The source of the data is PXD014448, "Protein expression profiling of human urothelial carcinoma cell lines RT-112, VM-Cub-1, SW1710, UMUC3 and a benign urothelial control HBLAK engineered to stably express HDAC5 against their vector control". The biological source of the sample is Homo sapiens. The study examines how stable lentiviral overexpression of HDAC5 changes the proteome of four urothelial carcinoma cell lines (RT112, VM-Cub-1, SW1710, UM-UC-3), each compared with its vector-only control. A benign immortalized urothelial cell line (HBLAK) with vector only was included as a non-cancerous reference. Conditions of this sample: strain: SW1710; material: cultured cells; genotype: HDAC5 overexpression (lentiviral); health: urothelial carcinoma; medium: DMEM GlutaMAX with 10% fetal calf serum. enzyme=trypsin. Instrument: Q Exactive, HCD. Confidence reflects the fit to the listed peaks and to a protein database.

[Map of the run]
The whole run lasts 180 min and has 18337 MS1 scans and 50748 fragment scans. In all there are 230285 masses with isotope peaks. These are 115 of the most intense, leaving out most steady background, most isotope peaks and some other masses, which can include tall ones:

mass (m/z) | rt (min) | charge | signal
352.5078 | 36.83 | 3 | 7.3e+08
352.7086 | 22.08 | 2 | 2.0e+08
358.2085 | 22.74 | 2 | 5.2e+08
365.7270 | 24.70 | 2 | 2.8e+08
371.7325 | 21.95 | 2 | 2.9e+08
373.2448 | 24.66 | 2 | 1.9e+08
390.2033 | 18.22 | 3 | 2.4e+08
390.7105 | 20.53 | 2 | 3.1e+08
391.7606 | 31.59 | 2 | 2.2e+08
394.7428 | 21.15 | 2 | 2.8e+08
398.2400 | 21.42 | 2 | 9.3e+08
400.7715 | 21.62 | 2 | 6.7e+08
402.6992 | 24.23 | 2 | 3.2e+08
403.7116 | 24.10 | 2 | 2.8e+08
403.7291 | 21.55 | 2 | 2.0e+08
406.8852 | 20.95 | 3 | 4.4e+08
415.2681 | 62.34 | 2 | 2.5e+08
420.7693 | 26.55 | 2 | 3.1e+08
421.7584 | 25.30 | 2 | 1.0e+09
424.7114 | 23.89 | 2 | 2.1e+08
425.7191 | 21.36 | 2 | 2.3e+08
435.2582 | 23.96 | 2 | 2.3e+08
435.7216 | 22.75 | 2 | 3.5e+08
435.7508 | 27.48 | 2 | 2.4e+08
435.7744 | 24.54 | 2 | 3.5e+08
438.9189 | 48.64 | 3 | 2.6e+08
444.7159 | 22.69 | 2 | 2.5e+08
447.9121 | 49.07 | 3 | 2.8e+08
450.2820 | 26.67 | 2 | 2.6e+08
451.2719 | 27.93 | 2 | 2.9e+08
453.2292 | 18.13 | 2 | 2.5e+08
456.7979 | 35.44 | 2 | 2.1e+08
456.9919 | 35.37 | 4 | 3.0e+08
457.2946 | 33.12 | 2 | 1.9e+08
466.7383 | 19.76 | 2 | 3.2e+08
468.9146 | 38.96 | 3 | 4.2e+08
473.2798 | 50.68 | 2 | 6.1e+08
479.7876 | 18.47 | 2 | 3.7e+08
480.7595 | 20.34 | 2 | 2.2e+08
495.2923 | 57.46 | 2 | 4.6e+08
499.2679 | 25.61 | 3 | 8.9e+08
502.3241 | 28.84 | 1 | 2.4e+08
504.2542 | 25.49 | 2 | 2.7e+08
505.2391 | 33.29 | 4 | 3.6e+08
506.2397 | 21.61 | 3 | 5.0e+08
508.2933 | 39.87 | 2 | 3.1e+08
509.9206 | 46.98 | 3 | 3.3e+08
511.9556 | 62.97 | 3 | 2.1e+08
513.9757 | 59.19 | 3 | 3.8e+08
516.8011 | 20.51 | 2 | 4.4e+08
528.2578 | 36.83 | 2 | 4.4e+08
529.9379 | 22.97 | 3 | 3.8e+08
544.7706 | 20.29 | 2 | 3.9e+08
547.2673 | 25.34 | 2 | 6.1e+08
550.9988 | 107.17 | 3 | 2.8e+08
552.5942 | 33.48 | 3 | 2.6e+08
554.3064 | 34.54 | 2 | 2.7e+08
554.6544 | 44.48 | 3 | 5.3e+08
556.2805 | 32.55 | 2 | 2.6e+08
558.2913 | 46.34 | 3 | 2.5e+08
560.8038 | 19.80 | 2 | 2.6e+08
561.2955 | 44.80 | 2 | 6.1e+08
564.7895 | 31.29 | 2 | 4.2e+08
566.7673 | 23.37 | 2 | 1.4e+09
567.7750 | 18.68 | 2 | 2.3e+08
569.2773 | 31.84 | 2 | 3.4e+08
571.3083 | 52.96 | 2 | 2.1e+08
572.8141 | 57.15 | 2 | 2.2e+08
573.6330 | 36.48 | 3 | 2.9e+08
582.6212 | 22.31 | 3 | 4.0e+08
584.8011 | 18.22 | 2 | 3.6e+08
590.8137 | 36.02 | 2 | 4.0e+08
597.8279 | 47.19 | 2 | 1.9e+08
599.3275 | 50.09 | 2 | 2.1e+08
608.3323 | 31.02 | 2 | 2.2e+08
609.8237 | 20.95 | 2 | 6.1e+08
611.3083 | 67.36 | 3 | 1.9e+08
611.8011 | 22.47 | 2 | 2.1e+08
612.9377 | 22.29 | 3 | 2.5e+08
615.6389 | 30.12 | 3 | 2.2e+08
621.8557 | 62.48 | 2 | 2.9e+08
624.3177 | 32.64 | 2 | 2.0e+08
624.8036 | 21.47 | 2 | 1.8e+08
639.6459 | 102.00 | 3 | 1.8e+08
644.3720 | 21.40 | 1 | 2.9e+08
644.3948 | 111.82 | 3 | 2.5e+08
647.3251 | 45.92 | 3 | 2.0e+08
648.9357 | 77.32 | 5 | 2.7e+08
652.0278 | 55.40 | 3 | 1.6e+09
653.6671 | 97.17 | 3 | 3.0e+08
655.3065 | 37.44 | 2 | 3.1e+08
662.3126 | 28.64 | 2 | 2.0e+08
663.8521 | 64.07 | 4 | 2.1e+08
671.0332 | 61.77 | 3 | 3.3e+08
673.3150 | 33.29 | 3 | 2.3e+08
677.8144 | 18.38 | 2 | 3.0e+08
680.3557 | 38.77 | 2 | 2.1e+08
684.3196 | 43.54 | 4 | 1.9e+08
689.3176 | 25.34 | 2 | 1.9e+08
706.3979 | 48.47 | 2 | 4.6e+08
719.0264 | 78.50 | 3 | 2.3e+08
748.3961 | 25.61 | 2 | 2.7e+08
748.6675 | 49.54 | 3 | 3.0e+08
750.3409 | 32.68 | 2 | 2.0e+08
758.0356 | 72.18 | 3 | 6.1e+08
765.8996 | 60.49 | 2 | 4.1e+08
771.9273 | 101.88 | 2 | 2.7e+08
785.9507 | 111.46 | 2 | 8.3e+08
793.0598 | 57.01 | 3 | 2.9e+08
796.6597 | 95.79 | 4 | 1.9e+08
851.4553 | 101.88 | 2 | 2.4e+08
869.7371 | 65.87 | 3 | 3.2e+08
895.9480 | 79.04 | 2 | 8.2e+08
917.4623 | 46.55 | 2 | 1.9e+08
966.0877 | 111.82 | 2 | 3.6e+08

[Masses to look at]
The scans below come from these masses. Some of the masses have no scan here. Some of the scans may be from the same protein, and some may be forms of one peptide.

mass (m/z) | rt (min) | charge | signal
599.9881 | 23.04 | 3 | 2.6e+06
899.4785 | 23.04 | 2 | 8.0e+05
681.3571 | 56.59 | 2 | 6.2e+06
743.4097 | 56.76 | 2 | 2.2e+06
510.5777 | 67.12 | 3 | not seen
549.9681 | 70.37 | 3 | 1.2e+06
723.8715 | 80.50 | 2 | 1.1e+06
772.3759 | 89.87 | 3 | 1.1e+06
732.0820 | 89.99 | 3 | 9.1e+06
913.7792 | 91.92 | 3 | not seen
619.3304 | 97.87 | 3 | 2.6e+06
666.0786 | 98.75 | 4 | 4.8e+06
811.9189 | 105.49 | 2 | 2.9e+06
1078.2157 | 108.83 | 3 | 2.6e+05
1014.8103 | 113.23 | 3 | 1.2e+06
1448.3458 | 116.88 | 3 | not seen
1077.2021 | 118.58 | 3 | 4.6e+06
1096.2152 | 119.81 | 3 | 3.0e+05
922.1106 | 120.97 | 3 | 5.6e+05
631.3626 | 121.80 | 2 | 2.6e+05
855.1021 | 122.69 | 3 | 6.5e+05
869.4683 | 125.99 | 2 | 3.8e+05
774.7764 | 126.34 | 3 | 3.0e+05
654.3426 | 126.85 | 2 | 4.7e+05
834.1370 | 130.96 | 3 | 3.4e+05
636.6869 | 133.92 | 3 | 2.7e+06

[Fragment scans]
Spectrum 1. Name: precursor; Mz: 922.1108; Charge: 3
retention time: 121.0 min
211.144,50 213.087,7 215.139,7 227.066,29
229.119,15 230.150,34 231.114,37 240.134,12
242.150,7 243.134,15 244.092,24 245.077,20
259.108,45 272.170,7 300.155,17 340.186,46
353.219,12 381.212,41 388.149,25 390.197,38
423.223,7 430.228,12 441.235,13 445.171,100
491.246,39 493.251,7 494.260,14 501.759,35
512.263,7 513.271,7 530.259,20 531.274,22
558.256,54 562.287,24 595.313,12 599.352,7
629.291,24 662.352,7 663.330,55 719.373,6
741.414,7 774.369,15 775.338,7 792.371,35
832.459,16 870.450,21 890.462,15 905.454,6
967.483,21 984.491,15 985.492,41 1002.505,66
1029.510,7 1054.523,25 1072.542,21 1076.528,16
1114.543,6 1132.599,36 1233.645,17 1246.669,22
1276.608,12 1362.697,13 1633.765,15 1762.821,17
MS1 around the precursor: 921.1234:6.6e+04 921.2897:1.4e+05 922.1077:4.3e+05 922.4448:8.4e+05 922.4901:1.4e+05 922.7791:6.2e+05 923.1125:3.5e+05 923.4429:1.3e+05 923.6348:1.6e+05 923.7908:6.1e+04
Matched peaks: 390.20 y3 | 491.25 y4 | 562.29 y5 | 663.33 y6 | 792.37 y7 | 905.45 y8 | 1002.51 y9 | 501.76 y9^2 | 259.11 b2 | 388.15 b3 | 445.17 b4 | 558.26 b5 | 629.29 b6 | 985.49 b9 | 493.25 b9^2 | 1072.54 b10 | 1276.61 b12 | 1633.77 b15 | 1762.82 b16 | 244.09 y2-H2O | 245.08 y2-NH3 | 774.37 y7-H2O | 775.34 y7-NH3 | 984.49 y9-H2O | 967.48 b9-H2O | 1054.52 b10-H2O | 231.11 a2 | 530.26 a5 | 211.14 internal PL | 215.14 internal LE-CO | 230.15 internal TK | 242.15 internal GLA | 243.13 internal LE | 300.16 internal EGL | 340.19 internal EPL | 430.23 internal ATKE | 441.24 internal PLET
Best hit: [-17.0265]-QFEGLADKLSFGLEDEPLETATKEN
Match confidence: 0.99
Protein: Erlin-2 (ERLIN2, O94905)

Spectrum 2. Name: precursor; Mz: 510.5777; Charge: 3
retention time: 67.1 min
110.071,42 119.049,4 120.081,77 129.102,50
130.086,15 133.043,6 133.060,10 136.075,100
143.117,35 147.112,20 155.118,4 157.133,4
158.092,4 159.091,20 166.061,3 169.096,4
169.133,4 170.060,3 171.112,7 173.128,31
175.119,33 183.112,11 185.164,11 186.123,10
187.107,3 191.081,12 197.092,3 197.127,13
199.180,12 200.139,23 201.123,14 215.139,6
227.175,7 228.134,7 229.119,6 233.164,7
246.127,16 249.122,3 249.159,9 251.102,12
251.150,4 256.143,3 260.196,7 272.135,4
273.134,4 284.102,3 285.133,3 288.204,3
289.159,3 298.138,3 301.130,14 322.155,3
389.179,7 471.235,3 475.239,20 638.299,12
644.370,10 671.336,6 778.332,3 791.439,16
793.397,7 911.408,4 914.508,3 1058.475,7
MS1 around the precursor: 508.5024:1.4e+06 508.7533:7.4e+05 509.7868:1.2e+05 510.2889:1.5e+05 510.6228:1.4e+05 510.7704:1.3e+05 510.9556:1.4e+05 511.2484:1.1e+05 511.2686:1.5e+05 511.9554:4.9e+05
Matched peaks: 175.12 y1 | 289.16 y2 | 475.24 y3 | 638.30 y4 | 911.41 y6 | 1058.48 y7 | 171.11 b2 | 471.24 b4 | 778.33 b6 | 158.09 y1-NH3 | 272.14 y2-NH3 | 143.12 a2 | 273.13 internal YH-CO | 285.13 internal HF | 301.13 internal YH | 110.07 H immonium | 120.08 F immonium | 133.04 C(cam) immonium | 136.08 Y immonium | 159.09 W immonium
Best hit: GLYHFC[+57.0215]LYWNR via the M+1 peak
Match confidence: 0.99
Protein: Adhesion G-protein coupled receptor G1 (ADGRG1, Q9Y653)

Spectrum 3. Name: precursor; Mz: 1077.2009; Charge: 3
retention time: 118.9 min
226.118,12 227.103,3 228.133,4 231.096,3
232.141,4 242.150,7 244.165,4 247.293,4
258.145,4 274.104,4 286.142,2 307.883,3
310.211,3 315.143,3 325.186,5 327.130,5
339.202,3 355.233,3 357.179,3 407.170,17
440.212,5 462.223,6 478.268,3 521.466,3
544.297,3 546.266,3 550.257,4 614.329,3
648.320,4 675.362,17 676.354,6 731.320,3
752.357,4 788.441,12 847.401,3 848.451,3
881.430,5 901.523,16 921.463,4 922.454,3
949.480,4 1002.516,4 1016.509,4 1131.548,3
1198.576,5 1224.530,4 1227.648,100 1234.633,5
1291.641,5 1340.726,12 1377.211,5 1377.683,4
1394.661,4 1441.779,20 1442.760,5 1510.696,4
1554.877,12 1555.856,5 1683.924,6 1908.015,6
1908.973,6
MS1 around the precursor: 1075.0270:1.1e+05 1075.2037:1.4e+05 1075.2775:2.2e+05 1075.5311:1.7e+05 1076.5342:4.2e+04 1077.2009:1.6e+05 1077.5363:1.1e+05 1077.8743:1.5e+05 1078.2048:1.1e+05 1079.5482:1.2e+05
Matched peaks: 232.14 y2 | 675.36 y6 | 788.44 y7 | 901.52 y8 | 1227.65 y11 | 614.33 y11^2 | 1340.73 y12 | 1441.78 y13 | 1554.88 y14 | 1683.92 y15 | 1908.02 y17 | 1291.64 y24^2 | 407.17 b3 | 648.32 b6 | 242.15 internal AGL | 274.10 internal DAS | 286.14 internal GLD | 315.14 internal WAG | 325.19 internal IPN | 327.13 internal PND | 357.18 internal AGLD | 440.21 internal IPND
Best hit: GYWAGLDASAQTTSHELTIPNDLIGC[+57.0215]IIGR
Match confidence: 0.90
Protein: a variant or close relative of Poly(rC)-binding protein 2 (PCBP2, Q15366)

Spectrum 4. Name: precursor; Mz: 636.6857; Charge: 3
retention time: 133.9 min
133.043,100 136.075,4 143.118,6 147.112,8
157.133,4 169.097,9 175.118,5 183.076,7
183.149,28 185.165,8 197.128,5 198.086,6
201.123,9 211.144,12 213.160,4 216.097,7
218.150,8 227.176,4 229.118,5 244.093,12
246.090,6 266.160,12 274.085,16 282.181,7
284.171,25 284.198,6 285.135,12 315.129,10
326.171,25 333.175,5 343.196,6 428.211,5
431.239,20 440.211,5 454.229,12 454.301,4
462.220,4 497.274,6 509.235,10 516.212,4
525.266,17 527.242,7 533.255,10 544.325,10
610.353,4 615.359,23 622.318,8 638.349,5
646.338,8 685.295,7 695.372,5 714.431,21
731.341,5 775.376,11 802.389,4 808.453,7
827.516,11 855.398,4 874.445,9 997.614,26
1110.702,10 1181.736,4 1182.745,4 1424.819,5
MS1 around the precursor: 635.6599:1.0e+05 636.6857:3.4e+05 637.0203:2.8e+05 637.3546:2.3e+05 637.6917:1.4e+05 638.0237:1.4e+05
Matched peaks: 147.11 y1 | 218.15 y2 | 333.18 y3 | 462.22 y4 | 533.26 y5 | 646.34 y6 | 775.38 y7 | 874.45 y8 | 440.21 b4 | 527.24 b5 | 201.12 y2-NH3 | 509.24 b5-H2O | 622.32 b6-H2O | 197.13 a2
Best hit: Q[-17.0265]LSQSLLPAIVELAEDAK
Match confidence: 0.35
Lower-ranked matches: QLSQ[-17.0265]SLLPAIVELAEDAK, probability 0.35; another sequence or form, probability 0.30
The peaks do not settle the modification site.
Protein: Serine/threonine-protein phosphatase 2A 65 kDa regulatory subunit A alpha isoform (PPP2R1A, P30153) (or a close relative), if the peptide is right

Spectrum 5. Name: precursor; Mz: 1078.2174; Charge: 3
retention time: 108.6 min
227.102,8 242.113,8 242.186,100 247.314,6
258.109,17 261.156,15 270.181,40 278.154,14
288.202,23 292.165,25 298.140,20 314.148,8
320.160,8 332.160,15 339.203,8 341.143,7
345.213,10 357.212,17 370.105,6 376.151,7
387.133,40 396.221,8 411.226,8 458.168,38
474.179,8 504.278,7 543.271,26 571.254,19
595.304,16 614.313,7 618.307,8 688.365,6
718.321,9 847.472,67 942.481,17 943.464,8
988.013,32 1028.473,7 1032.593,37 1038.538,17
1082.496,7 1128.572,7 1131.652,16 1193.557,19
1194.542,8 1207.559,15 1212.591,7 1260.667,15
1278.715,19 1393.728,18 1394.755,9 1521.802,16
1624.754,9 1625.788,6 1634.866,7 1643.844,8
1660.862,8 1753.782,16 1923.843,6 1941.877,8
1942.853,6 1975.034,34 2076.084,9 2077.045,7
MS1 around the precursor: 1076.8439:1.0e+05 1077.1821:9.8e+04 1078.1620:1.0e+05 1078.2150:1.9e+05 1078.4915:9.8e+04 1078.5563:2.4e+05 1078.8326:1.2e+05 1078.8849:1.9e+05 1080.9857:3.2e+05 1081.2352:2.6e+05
Matched peaks: 504.28 y4 | 847.47 y7 | 1032.59 y9 | 1131.65 y10 | 1278.72 y11 | 1393.73 y12 | 1521.80 y13 | 1634.87 y14 | 1975.03 y17 | 988.01 y17^2 | 2076.08 y18 | 1038.54 y18^2 | 270.18 b2 | 357.21 b3 | 543.27 b5 | 614.31 b6 | 688.37 y12-H2O^2 | 339.20 b3-H2O | 396.22 b4-H2O | 242.19 a2 | 227.10 internal PE | 258.11 internal GEA | 341.14 internal PEN
Best hit: [+57.0215]-IVSGEAESVEVTPENLQDFVGKPVFTVER
Match confidence: 0.70
Lower-ranked matches: another sequence or form, probability 0.30
Protein: Lon protease homolog, mitochondrial (LONP1, P36776), if the peptide is right

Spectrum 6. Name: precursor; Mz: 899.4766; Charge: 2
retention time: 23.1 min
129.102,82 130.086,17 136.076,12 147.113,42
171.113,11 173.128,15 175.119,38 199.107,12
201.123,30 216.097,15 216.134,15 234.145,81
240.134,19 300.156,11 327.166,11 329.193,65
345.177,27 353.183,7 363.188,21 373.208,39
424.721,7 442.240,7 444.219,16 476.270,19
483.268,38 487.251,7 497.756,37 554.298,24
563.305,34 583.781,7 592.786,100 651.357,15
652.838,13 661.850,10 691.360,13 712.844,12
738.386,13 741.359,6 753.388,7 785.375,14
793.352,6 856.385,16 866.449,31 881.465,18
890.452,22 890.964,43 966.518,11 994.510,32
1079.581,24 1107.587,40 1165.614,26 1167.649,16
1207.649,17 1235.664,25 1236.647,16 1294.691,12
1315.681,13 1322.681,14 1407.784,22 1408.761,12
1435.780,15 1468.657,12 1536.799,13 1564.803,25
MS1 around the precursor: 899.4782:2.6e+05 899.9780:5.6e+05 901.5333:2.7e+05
Matched peaks: 147.11 y1 | 234.15 y2 | 363.19 y3 | 476.27 y4 | 563.31 y5 | 691.36 y6 | 1315.68 y12 | 483.27 b5 | 651.36 b7 | 738.39 b8 | 866.45 b9 | 994.51 b10 | 497.76 b10^2 | 1107.59 b11 | 554.30 b11^2 | 1235.66 b12 | 1322.68 b13 | 661.85 b13^2 | 1435.78 b14 | 1564.80 b15 | 129.10 y1-H2O | 130.09 y1-NH3 | 216.13 y2-H2O | 345.18 y3-H2O | 424.72 b9-H2O^2 | 652.84 b13-H2O^2 | 966.52 a10 | 1207.65 a12 | 1294.69 a13 | 890.96 precursor-NH3^2 | 173.13 internal SL-CO | 201.12 internal SL | 216.10 internal SQ | 240.13 internal AAP | 327.17 internal PSAA
Best hit: RPSAAPASQQLQSLESK
Match confidence: 0.99
Protein: Adhesion G-protein coupled receptor G1 (ADGRG1, Q9Y653)

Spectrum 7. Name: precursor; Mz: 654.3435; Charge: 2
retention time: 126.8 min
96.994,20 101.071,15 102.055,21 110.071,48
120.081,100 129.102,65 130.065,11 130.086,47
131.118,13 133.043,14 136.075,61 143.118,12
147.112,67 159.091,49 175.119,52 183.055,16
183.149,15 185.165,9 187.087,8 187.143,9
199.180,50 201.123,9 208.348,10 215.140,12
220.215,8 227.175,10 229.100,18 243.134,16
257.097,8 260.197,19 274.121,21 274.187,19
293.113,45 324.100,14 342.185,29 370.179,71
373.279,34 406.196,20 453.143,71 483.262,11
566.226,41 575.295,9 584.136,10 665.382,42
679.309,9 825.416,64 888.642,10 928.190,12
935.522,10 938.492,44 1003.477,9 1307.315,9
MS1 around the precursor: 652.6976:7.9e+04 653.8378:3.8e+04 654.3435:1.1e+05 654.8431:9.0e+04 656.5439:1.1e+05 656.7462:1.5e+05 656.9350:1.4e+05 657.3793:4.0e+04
Matched peaks: 147.11 y1 | 260.20 y2 | 373.28 y3 | 665.38 y5 | 825.42 y6 | 938.49 y7 | 257.10 b2 | 370.18 b3 | 483.26 b4 | 129.10 y1-H2O | 130.09 y1-NH3 | 229.10 a2 | 342.19 a3 | 406.20 internal YEL | 453.14 internal C[+57.0215]YE | 566.23 internal LC[+57.0215]YE | 102.06 E immonium | 133.04 C(cam) immonium | 136.08 Y immonium
Best hit: C[+39.9949]LILC[+57.0215]YELLK
Match confidence: 0.75
Lower-ranked matches: another sequence or form, probability 0.25
Protein: Condensin complex subunit 3 (NCAPG, Q9BPX3), if the peptide is right

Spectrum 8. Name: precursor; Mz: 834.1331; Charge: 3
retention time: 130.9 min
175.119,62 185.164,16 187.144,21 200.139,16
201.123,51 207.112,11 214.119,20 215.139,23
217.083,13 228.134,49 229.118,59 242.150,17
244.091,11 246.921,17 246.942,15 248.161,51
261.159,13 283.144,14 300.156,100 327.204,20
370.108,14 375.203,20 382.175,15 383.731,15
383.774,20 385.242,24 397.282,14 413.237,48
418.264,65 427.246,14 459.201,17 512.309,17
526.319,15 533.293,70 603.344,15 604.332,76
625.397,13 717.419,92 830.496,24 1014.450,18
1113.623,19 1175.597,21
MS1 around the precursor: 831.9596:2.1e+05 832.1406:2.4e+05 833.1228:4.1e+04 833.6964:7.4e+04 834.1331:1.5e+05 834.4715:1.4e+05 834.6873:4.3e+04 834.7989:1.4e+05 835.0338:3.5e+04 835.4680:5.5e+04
Matched peaks: 248.16 y2 | 418.26 y4 | 533.29 y5 | 604.33 y6 | 717.42 y7 | 830.50 y8 | 1175.60 y11 | 229.12 b2 | 300.16 b3 | 413.24 b4 | 526.32 b5 | 625.40 b6 | 1113.62 b11 | 201.12 a2 | 385.24 a4 | 187.14 internal IT-CO | 200.14 internal NI-CO | 214.12 internal VN | 215.14 internal IT | 228.13 internal NI | 244.09 internal AN[+0.9840]G | 261.16 internal IF | 327.20 internal LVN | 375.20 internal NIF | 397.28 internal AILV | 459.20 internal NC[+57.0215]AI
Best hit: VEAILVNIFGGIVNC[+57.0215]AIIAN[+0.9840]GITK
Match confidence: 0.99
Protein: Succinate--CoA ligase [GDP-forming] subunit beta, mitochondrial (SUCLG2, Q96I99)

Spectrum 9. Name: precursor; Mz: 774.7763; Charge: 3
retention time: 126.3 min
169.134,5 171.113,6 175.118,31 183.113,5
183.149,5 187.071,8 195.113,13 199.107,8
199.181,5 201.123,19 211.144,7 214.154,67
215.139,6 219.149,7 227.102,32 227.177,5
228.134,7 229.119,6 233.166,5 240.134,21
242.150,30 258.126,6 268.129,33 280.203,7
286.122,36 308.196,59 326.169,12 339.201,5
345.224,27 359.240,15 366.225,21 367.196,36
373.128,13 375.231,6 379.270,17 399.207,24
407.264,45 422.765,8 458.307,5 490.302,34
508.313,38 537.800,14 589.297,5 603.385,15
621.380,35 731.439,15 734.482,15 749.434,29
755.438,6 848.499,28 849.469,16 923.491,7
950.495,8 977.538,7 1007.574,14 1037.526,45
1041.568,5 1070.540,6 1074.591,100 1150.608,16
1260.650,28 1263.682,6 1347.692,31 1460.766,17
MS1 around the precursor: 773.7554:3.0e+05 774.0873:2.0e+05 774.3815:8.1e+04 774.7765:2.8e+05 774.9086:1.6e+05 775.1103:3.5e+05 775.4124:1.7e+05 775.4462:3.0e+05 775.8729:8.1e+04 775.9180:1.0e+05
Matched peaks: 175.12 y1 | 359.24 y3 | 458.31 y4 | 749.43 y6 | 848.50 y7 | 977.54 y8 | 1074.59 y9 | 537.80 y9^2 | 1260.65 y11 | 1347.69 y12 | 1460.77 y13 | 171.11 b1 | 242.15 b2 | 339.20 b3 | 731.44 b7-H2O | 214.15 a2 | 308.20 internal PPL | 326.17 internal PEV | 407.26 internal PPLV | 508.31 internal PPLVT
Best hit: [+57.0215]-LAPPLVTLLSGEPEVQYVALR
Match confidence: 0.85
Lower-ranked matches: another sequence or form, probability 0.15
Protein: AP-2 complex subunit beta (AP2B1, P63010)

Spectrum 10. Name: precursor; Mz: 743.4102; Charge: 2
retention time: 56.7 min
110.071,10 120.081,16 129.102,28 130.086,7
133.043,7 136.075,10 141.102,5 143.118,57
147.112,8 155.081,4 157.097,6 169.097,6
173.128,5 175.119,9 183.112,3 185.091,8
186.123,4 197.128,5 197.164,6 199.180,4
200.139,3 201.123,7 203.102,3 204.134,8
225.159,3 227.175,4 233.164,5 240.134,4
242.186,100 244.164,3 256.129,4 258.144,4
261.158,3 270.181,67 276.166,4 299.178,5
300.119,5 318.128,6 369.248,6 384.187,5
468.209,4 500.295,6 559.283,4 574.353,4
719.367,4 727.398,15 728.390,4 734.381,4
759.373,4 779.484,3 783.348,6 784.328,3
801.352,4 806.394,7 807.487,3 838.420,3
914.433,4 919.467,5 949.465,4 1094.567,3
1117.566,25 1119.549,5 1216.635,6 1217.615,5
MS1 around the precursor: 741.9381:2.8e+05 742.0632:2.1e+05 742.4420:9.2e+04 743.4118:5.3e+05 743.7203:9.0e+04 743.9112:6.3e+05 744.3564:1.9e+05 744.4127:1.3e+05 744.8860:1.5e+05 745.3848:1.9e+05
Matched peaks: 147.11 y1 | 204.13 y2 | 574.35 y6 | 734.38 y7 | 949.47 y9 | 1117.57 y11 | 559.28 y11^2 | 1216.64 y12 | 270.18 b2 | 369.25 b3 | 129.10 y1-H2O | 130.09 y1-NH3 | 186.12 y2-H2O | 143.12 a1 | 242.19 a2 | 141.10 internal PA-CO | 169.10 internal PA | 173.13 internal SL-CO | 183.11 internal SL-H2O | 197.13 internal VP | 199.18 internal LI-CO | 201.12 internal SL | 227.18 internal LI | 240.13 internal GSL-H2O | 256.13 internal PAS | 258.14 internal GSL | 384.19 internal PASQ | 133.04 C(cam) immonium
Best hit: [+57.0215]-LVVPASQC[+57.0215]GSLIGK
Match confidence: 0.70
Lower-ranked matches: another sequence or form, probability 0.30
Protein: Poly(rC)-binding protein 2 (PCBP2, Q15366) (or a close relative), if the peptide is right

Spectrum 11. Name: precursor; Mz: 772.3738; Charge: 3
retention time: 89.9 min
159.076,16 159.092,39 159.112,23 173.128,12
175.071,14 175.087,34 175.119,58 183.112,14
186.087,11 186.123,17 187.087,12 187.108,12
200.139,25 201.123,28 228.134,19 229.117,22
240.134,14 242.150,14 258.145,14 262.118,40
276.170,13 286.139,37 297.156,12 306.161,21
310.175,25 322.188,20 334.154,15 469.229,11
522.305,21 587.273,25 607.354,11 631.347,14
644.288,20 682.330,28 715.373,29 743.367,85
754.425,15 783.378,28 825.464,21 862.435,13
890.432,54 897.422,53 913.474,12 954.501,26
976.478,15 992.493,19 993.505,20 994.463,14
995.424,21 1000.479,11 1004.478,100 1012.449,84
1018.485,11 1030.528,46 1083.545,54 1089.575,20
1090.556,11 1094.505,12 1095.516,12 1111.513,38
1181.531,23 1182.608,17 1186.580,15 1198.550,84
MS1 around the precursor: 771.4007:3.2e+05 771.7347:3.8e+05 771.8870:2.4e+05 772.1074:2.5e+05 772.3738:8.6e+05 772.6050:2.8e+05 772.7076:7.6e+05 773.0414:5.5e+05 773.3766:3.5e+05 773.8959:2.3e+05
Matched peaks: 175.12 y1 | 322.19 y2 | 522.31 y4 | 682.33 y5 | 783.38 y6 | 897.42 y7 | 1012.45 y8 | 1111.51 y9 | 1198.55 y10 | 187.11 b2 | 587.27 b5 | 743.37 b7 | 890.43 b8 | 1004.48 b9 | 995.42 y8-NH3 | 1094.51 y9-NH3 | 1181.53 y10-NH3 | 1186.58 b11-H2O | 159.11 a2 | 715.37 a7 | 862.44 a8 | 976.48 a9 | 173.13 internal IS-CO | 183.11 internal IS-H2O | 200.14 internal NI-CO | 201.12 internal IS | 228.13 internal NI | 262.12 internal FN | 1095.52 y9-NH3+i
Best hit: SVREDGVFNISVDNTC[+57.0215]SLFR
Match confidence: 0.99
Protein: GMP synthase [glutamine-hydrolyzing] (GMPS, P49915)

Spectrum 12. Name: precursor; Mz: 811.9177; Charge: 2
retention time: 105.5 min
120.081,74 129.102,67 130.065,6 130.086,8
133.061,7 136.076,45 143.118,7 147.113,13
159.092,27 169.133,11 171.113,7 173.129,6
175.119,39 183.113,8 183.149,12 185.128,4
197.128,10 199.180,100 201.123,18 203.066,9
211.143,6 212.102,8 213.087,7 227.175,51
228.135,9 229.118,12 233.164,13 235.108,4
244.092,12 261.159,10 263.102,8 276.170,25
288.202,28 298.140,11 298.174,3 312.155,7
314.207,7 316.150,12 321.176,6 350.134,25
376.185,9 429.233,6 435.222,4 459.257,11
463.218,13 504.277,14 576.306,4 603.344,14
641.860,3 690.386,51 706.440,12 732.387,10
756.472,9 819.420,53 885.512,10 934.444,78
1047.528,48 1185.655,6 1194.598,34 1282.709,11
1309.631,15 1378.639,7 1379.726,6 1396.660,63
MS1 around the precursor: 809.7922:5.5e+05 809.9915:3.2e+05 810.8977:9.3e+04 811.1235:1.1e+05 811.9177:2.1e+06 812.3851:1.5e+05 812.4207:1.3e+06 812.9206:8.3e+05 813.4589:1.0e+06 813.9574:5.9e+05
Matched peaks: 175.12 y1 | 288.20 y2 | 504.28 y4 | 603.34 y5 | 732.39 y6 | 819.42 y7 | 934.44 y8 | 1047.53 y9 | 1194.60 y10 | 1309.63 y11 | 1396.66 y12 | 227.18 b2 | 314.21 b3 | 429.23 b4 | 576.31 b5 | 1378.64 y12-H2O | 199.18 a2 | 173.13 internal LS-CO | 183.11 internal LS-H2O | 201.12 internal LS | 203.07 internal SD | 229.12 internal LD | 233.16 internal FL-CO | 235.11 internal DF-CO | 261.16 internal FL | 263.10 internal DF | 298.14 internal LSD-H2O | 316.15 internal LSD | 350.13 internal SDF | 376.19 internal DFL | 463.22 internal LSDF | 120.08 F immonium
Best hit: LLSDFLDSEVSELR
Match confidence: 0.99
Protein: Condensin complex subunit 3 (NCAPG, Q9BPX3)

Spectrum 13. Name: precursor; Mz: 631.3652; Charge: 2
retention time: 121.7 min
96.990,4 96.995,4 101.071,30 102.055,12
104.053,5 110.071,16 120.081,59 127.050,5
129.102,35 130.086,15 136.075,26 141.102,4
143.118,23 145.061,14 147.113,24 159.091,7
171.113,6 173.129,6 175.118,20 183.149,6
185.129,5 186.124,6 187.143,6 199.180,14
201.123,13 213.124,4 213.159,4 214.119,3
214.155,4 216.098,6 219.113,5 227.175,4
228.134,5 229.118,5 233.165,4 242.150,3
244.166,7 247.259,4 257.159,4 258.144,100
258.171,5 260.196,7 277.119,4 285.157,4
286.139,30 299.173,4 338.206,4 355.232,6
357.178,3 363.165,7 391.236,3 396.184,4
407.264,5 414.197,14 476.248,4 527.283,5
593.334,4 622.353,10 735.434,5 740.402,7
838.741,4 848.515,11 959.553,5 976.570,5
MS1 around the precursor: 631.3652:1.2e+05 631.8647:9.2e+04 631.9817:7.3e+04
Matched peaks: 147.11 y1 | 260.20 y2 | 407.26 y3 | 622.35 y5 | 735.43 y6 | 848.52 y7 | 976.57 y8 | 286.14 b2 | 414.20 b3 | 527.28 b4 | 129.10 y1-H2O | 130.09 y1-NH3 | 959.55 y8-NH3 | 396.18 b3-H2O | 145.06 a1 | 258.14 a2 | 173.13 internal LS-CO | 199.18 internal LL-CO | 201.12 internal LS | 214.16 internal LQ-CO | 216.10 internal SQ | 227.18 internal LL | 242.15 internal LQ | 355.23 internal LQL | 363.17 internal SQF | 476.25 internal LSQF | 101.07 Q immonium | 120.08 F immonium
Best hit: [+57.0215]-DLQLLSQFLK
Match confidence: 0.70
Lower-ranked matches: another sequence or form, probability 0.30
Protein: Adhesion G-protein coupled receptor G1 (ADGRG1, Q9Y653), if the peptide is right

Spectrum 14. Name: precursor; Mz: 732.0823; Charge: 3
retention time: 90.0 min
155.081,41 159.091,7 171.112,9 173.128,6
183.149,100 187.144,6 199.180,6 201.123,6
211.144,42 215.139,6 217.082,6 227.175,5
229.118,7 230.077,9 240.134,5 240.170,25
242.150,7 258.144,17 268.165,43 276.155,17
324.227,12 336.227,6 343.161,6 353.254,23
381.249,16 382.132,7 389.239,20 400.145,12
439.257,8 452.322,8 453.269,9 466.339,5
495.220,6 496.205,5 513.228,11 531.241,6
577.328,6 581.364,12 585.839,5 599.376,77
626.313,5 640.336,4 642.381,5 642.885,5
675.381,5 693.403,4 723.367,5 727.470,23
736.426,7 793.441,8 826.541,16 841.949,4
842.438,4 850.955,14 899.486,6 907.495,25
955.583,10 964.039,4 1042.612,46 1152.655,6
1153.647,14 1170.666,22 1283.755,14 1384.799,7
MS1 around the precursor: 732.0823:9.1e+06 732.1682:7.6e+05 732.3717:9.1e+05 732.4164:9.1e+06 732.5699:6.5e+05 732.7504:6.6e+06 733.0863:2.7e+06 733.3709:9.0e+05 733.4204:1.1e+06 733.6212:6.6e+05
Matched peaks: 276.16 y2 | 389.24 y3 | 599.38 y5 | 727.47 y6 | 826.54 y7 | 955.58 y8 | 1042.61 y9 | 1170.67 y10 | 585.84 y10^2 | 1283.76 y11 | 642.38 y11^2 | 1384.80 y12 | 736.43 y13^2 | 793.44 y14^2 | 850.96 y15^2 | 907.50 y16^2 | 964.04 y17^2 | 675.38 y18^3 | 171.11 b2 | 268.17 b3 | 381.25 b4 | 258.14 y2-H2O | 581.36 y5-H2O | 1152.66 y10-H2O | 1153.65 y10-NH3 | 577.33 y10-NH3^2 | 841.95 y15-H2O^2 | 842.44 y15-NH3^2 | 240.17 a3 | 353.25 a4 | 155.08 internal GP | 183.15 internal PI-CO | 187.14 internal TL-CO | 199.18 internal IL-CO | 201.12 internal LD-CO | 211.14 internal PI | 215.14 internal TL | 217.08 internal SE | 227.18 internal IL | 229.12 internal LD | 230.08 internal DN | 242.15 internal LQ | 324.23 internal PIL | 343.16 internal LDN | 439.26 internal PILD | 452.32 internal KPIL | 453.27 internal PILE | 642.89 y11^2+i
Best hit: IGPILDNSTLQSEVKPILEK
Match confidence: 0.99
Protein: Serine/threonine-protein phosphatase 2A 65 kDa regulatory subunit A alpha isoform (PPP2R1A, P30153)

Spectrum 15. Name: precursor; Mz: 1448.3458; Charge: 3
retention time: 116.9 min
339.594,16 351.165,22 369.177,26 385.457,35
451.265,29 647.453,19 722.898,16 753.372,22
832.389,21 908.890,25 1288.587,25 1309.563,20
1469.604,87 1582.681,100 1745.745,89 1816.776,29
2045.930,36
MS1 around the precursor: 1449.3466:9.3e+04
Matched peaks: 451.27 y3 | 832.39 y6 | 1309.56 y11 | 1469.60 y12 | 1582.68 y13 | 1745.75 y14 | 1816.78 y15 | 908.89 y15^2 | 369.18 b4-H2O | 753.37 b8-H2O
Best hit: ELGSIDGVQQISLEDALSSQEVEVAYIC[+57.0215]SESSSHEDYIR
Match confidence: 0.60
Lower-ranked matches: another sequence or form, probability 0.40
Protein: Biliverdin reductase A (BLVRA, P53004), if the peptide is right

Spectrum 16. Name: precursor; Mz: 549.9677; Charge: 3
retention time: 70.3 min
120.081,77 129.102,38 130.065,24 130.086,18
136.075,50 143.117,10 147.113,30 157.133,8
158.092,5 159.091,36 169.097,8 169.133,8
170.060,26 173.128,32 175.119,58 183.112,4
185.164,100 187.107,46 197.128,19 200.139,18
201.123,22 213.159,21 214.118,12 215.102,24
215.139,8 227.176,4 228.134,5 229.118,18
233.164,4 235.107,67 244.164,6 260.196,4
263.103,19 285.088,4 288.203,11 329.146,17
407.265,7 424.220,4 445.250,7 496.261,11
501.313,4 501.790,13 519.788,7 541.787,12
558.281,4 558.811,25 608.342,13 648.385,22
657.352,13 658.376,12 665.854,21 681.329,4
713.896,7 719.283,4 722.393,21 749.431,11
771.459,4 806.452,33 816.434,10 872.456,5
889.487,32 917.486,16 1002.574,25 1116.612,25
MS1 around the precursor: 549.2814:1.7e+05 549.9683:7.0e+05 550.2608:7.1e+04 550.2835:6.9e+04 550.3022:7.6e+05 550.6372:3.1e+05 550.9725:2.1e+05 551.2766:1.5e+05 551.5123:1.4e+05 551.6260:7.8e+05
Matched peaks: 175.12 y1 | 288.20 y2 | 501.31 y4 | 648.39 y5 | 749.43 y6 | 806.45 y7 | 213.16 b2 | 158.09 y1-NH3 | 185.16 a2 | 329.15 internal DVN | 120.08 F immonium
Best hit: VLDVNLM[+57.0215]GTFNVIR
Match confidence: 0.20
Lower-ranked matches: [+57.0215]-VLDVNLMGTFNVIR, probability 0.05; another sequence or form, probability 0.75
The peaks do not settle the modification site.
Protein: 3-hydroxyacyl-CoA dehydrogenase type-2 (HSD17B10, Q99714), if the peptide is right

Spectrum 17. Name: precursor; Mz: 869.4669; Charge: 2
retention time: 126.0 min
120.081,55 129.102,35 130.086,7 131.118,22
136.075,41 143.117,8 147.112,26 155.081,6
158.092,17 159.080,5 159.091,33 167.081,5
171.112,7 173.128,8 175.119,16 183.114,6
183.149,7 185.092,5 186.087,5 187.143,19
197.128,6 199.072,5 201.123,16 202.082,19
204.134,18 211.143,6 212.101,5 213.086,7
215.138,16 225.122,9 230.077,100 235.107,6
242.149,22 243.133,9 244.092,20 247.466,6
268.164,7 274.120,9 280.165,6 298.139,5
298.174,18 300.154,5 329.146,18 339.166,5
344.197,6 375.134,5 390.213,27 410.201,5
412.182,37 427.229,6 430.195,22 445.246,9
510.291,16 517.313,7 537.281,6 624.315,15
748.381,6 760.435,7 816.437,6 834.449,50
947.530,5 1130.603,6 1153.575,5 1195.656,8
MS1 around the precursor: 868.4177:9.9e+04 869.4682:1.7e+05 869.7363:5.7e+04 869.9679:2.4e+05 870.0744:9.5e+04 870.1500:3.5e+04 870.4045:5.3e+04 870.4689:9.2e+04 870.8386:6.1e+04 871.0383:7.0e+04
Matched peaks: 147.11 y1 | 204.13 y2 | 390.21 y3 | 537.28 y4 | 624.32 y5 | 834.45 y7 | 947.53 y8 | 1195.66 y10 | 230.08 b2 | 329.15 b3 | 430.20 b4 | 129.10 y1-H2O | 130.09 y1-NH3 | 816.44 y7-H2O | 412.18 b4-H2O | 202.08 a2 | 173.13 internal VT-CO | 183.11 internal VT-H2O | 183.15 internal LP-CO | 187.14 internal TL-CO | 197.13 internal TL-H2O | 201.12 internal VT | 211.14 internal LP | 215.14 internal TL | 235.11 internal SF | 280.17 internal PLS-H2O | 298.17 internal PLS | 445.25 internal PLSF | 120.08 F immonium | 159.09 W immonium
Best hit: [+57.0215]-GDVTLTFLPLSFWGK
Match confidence: 0.75
Lower-ranked matches: another sequence or form, probability 0.25
Protein: CD109 antigen (CD109, Q6YHK3), if the peptide is right

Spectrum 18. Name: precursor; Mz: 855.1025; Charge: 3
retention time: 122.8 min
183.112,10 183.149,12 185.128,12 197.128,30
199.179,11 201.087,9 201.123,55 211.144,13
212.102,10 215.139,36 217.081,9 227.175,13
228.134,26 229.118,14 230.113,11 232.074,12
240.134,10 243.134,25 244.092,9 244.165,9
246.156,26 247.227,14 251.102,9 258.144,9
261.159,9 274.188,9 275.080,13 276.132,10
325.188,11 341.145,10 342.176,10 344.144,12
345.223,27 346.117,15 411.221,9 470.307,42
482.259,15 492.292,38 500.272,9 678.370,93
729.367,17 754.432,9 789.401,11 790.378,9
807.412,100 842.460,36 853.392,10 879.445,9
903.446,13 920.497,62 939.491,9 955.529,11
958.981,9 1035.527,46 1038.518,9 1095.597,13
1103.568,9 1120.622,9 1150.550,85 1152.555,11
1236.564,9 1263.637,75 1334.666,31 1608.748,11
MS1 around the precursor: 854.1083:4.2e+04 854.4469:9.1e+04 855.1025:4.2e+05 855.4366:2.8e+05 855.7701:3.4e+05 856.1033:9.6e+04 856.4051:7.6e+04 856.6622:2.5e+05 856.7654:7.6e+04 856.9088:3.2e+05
Matched peaks: 246.16 y2 | 345.22 y3 | 492.29 y4 | 678.37 y5 | 807.41 y6 | 920.50 y7 | 1035.53 y8 | 1150.55 y9 | 1263.64 y10 | 1334.67 y11 | 1608.75 y13 | 243.13 b2 | 500.27 b4 | 729.37 b6 | 842.46 b7 | 789.40 y6-H2O | 790.38 y6-NH3 | 1152.56 y19-NH3^2 | 482.26 b4-H2O | 215.14 a2 | 185.13 internal AL | 199.18 internal IL-CO | 201.12 internal LD-CO | 212.10 internal TQ-H2O | 227.18 internal IL | 228.13 internal LN | 229.12 internal LD | 230.11 internal TQ | 232.07 internal C[+57.0215]A | 240.13 internal EK-H2O | 258.14 internal EK | 275.08 internal NC[+57.0215] | 344.14 internal LDD | 346.12 internal NC[+57.0215]A
Best hit: IEKETQILNC[+57.0215]ALDDIEWFVAR
Match confidence: 0.99
Protein: Epidermal growth factor receptor kinase substrate 8-like protein 2 (EPS8L2, Q9H6S3)

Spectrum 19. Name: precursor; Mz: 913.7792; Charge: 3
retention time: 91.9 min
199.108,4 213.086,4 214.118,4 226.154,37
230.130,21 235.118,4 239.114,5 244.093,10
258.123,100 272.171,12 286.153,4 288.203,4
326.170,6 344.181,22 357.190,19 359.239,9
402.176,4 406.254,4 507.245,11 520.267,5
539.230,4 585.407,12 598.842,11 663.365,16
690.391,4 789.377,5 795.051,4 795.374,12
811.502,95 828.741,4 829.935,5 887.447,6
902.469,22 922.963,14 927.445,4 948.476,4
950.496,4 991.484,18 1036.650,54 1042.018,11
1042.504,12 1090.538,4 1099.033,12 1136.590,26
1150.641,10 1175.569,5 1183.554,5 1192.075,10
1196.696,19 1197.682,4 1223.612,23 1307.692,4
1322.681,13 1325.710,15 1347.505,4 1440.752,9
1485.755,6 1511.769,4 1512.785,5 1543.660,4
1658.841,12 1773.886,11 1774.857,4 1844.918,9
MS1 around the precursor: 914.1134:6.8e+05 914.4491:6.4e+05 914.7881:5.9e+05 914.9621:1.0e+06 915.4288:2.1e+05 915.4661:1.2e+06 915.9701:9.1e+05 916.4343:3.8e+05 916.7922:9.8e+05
Matched peaks: 288.20 y2 | 359.24 y3 | 585.41 y5 | 811.50 y7 | 406.25 y7^2 | 1036.65 y9 | 598.84 y10^2 | 1325.71 y11 | 663.37 y11^2 | 1440.75 y12 | 1511.77 y13 | 1658.84 y14 | 829.94 y14^2 | 1773.89 y15 | 887.45 y15^2 | 1844.92 y16 | 922.96 y16^2 | 991.48 y17^2 | 1042.02 y18^2 | 1099.03 y19^2 | 1192.08 y20^2 | 795.05 y20^3 | 258.12 b2 | 357.19 b3 | 1543.66 b13 | 1183.55 y20-NH3^2 | 230.13 a2 | 226.15 internal PK | 239.11 internal TH | 286.15 internal WV | 402.18 internal WNT | 1512.79 y13+i
Best hit: AWVWNTHADFADEC[+57.0215]PKPELLAIR
Match confidence: 0.99
Protein: Ran-specific GTPase-activating protein (RANBP1, P43487)

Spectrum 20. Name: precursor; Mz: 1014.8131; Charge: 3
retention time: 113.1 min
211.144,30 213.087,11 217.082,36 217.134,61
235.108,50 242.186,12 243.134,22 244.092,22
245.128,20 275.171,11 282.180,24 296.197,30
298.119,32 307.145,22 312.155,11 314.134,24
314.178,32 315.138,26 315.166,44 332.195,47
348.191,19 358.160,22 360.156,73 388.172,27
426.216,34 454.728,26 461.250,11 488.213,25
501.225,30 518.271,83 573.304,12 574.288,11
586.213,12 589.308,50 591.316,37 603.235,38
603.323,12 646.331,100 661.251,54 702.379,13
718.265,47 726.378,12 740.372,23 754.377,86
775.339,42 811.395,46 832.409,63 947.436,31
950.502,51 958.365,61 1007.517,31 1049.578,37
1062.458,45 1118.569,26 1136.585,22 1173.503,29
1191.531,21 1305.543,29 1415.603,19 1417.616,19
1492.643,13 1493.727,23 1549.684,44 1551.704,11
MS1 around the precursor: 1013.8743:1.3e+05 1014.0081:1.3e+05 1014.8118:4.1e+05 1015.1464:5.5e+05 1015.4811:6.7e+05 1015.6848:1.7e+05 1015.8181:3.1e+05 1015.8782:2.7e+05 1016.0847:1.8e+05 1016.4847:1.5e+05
Matched peaks: none made
Best hit: no reliable match

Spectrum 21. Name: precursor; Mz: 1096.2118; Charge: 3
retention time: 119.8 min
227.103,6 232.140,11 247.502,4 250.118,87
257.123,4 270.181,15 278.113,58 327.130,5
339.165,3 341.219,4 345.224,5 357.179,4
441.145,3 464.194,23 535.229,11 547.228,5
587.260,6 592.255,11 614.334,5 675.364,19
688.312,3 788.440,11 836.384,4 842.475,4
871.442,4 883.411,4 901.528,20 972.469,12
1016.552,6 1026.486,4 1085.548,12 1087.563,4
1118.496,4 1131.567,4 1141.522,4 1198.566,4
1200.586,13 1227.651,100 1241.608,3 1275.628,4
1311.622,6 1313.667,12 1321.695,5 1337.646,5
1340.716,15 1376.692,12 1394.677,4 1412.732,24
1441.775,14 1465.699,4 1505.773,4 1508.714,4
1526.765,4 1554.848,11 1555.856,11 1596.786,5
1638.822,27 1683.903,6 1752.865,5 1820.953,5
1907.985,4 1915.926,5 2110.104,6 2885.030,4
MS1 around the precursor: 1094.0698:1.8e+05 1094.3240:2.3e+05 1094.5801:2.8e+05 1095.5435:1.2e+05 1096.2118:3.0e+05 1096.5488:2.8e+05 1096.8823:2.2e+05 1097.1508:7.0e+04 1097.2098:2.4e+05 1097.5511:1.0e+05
Compared with scan 3, the neutral mass is about 57.03 Da heavier. The peaks in common include scan 3's y8, y11, y11^2, y12, y13, y14, y15 and y17. Moved by the same mass: that scan's b3 to 464.19.
Matched peaks: 232.14 y2 | 345.22 y3 | 675.36 y6 | 788.44 y7 | 901.53 y8 | 1016.55 y9 | 1227.65 y11 | 614.33 y11^2 | 1340.72 y12 | 1441.78 y13 | 1554.85 y14 | 1683.90 y15 | 1820.95 y16 | 1907.99 y17 | 2110.10 y19 | 1376.69 y26^2 | 278.11 b2 | 464.19 b3 | 535.23 b4 | 592.26 b5 | 250.12 a2 | 327.13 internal PND | 1555.86 y14+i
Best hit: [+57.0215]-GYWAGLDASAQTTSHELTIPNDLIGC[+57.0215]IIGR
Match confidence: 0.70
Lower-ranked matches: another sequence or form, probability 0.30
Protein: a variant or close relative of Poly(rC)-binding protein 2 (PCBP2, Q15366), if the peptide is right

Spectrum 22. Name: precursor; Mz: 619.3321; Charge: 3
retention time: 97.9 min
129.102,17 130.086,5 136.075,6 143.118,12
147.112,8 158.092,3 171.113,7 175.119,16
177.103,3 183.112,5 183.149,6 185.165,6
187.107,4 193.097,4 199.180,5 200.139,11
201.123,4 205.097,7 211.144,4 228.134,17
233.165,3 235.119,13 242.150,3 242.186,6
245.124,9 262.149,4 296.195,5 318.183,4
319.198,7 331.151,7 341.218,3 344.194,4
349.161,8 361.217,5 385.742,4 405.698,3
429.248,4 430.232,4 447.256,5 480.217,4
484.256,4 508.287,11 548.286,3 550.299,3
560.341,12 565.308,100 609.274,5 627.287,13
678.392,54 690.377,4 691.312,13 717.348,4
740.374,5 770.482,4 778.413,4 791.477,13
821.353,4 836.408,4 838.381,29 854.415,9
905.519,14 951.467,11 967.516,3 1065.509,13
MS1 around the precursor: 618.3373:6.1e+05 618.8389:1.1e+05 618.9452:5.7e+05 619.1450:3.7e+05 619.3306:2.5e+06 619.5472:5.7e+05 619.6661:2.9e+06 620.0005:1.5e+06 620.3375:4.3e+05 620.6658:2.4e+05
Matched peaks: 175.12 y1 | 262.15 y2 | 361.22 y3 | 508.29 y4 | 565.31 y5 | 678.39 y6 | 791.48 y7 | 905.52 y8 | 349.16 b3 | 691.31 b7 | 838.38 b8 | 951.47 b9 | 1065.51 b10 | 158.09 y1-NH3 | 245.12 y2-NH3 | 344.19 y3-NH3 | 548.29 y5-NH3 | 331.15 b3-H2O | 821.35 b8-NH3 | 143.12 internal IG-CO | 171.11 internal IG | 177.10 internal GF-CO | 187.11 internal VS | 200.14 internal LN-CO | 205.10 internal GF | 228.13 internal LN | 235.12 internal PH | 318.18 internal IGF | 341.22 internal LNL
Best hit: NPHPSSAFLNLIGFVSR
Match confidence: 0.99
Protein: Biliverdin reductase A (BLVRA, P53004)

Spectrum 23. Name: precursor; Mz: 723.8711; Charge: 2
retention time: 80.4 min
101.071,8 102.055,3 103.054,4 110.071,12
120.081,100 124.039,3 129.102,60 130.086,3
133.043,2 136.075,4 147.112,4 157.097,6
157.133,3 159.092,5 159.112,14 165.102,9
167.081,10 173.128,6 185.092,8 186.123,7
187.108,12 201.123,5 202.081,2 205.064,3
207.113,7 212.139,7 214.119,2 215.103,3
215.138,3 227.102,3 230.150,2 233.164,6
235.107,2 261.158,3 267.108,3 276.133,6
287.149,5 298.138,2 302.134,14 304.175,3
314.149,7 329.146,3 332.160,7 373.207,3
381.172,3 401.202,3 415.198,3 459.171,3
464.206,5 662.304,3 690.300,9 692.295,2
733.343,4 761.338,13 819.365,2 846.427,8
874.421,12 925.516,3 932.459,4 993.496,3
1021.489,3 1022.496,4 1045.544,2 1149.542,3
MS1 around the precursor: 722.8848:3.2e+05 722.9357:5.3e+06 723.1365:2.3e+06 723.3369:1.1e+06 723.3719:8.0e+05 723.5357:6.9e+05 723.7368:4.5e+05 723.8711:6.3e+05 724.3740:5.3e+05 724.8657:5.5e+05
Matched peaks: 147.11 y1 | 819.37 y7 | 932.46 y8 | 1045.54 y9 | 187.11 b2 | 302.13 b3 | 401.20 b4 | 129.10 y1-H2O | 130.09 y1-NH3 | 159.11 a2 | 373.21 a4
Best hit: SVDVILDDDLVDK via the M+1 peak
Match confidence: 0.50
Lower-ranked matches: another sequence or form, probability 0.50

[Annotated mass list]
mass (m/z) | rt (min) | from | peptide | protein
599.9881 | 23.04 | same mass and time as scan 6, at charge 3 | RPSAAPASQQLQSLESK | ADGRG1
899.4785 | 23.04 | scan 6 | RPSAAPASQQLQSLESK | ADGRG1
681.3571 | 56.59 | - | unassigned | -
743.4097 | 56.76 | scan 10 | [+57.0215]-LVVPASQC[+57.0215]GSLIGK (uncertain) | PCBP2 (or a close relative), if the peptide is right
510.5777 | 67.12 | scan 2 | GLYHFC[+57.0215]LYWNR via the M+1 peak | ADGRG1
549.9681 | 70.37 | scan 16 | VLDVNLM[+57.0215]GTFNVIR (only a guess) | HSD17B10, if the peptide is right
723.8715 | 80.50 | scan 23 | SVDVILDDDLVDK via the M+1 peak (only a guess) | -
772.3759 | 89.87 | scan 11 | SVREDGVFNISVDNTC[+57.0215]SLFR | GMPS
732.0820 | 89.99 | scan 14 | IGPILDNSTLQSEVKPILEK | PPP2R1A
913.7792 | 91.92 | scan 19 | AWVWNTHADFADEC[+57.0215]PKPELLAIR | RANBP1
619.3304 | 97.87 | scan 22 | NPHPSSAFLNLIGFVSR | BLVRA
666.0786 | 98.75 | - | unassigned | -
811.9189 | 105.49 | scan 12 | LLSDFLDSEVSELR | NCAPG
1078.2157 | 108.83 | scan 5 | [+57.0215]-IVSGEAESVEVTPENLQDFVGKPVFTVER (uncertain) | LONP1, if the peptide is right
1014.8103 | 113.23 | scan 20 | unassigned | -
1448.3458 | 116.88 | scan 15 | ELGSIDGVQQISLEDALSSQEVEVAYIC[+57.0215]SESSSHEDYIR (uncertain) | BLVRA, if the peptide is right
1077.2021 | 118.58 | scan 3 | GYWAGLDASAQTTSHELTIPNDLIGC[+57.0215]IIGR | a variant or close relative of PCBP2
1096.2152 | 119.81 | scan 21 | [+57.0215]-GYWAGLDASAQTTSHELTIPNDLIGC[+57.0215]IIGR (uncertain) | a variant or close relative of PCBP2, if the peptide is right
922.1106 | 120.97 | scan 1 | [-17.0265]-QFEGLADKLSFGLEDEPLETATKEN | ERLIN2
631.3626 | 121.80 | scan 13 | [+57.0215]-DLQLLSQFLK (uncertain) | ADGRG1, if the peptide is right
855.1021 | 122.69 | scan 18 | IEKETQILNC[+57.0215]ALDDIEWFVAR | EPS8L2
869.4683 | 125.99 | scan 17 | [+57.0215]-GDVTLTFLPLSFWGK (uncertain) | CD109, if the peptide is right
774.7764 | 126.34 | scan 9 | [+57.0215]-LAPPLVTLLSGEPEVQYVALR | AP2B1
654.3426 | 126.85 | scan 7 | C[+39.9949]LILC[+57.0215]YELLK (uncertain) | NCAPG, if the peptide is right
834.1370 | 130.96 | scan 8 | VEAILVNIFGGIVNC[+57.0215]AIIAN[+0.9840]GITK | SUCLG2
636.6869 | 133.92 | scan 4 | Q[-17.0265]LSQSLLPAIVELAEDAK (only a guess) | PPP2R1A (or a close relative), if the peptide is right

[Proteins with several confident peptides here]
- Scans 2 and 6: 2 peptides of Adhesion G-protein coupled receptor G1 (ADGRG1, Q9Y653). These scans cover residues 86-96 and 199-215 of its 693 residues. Scan 13 may belong here too.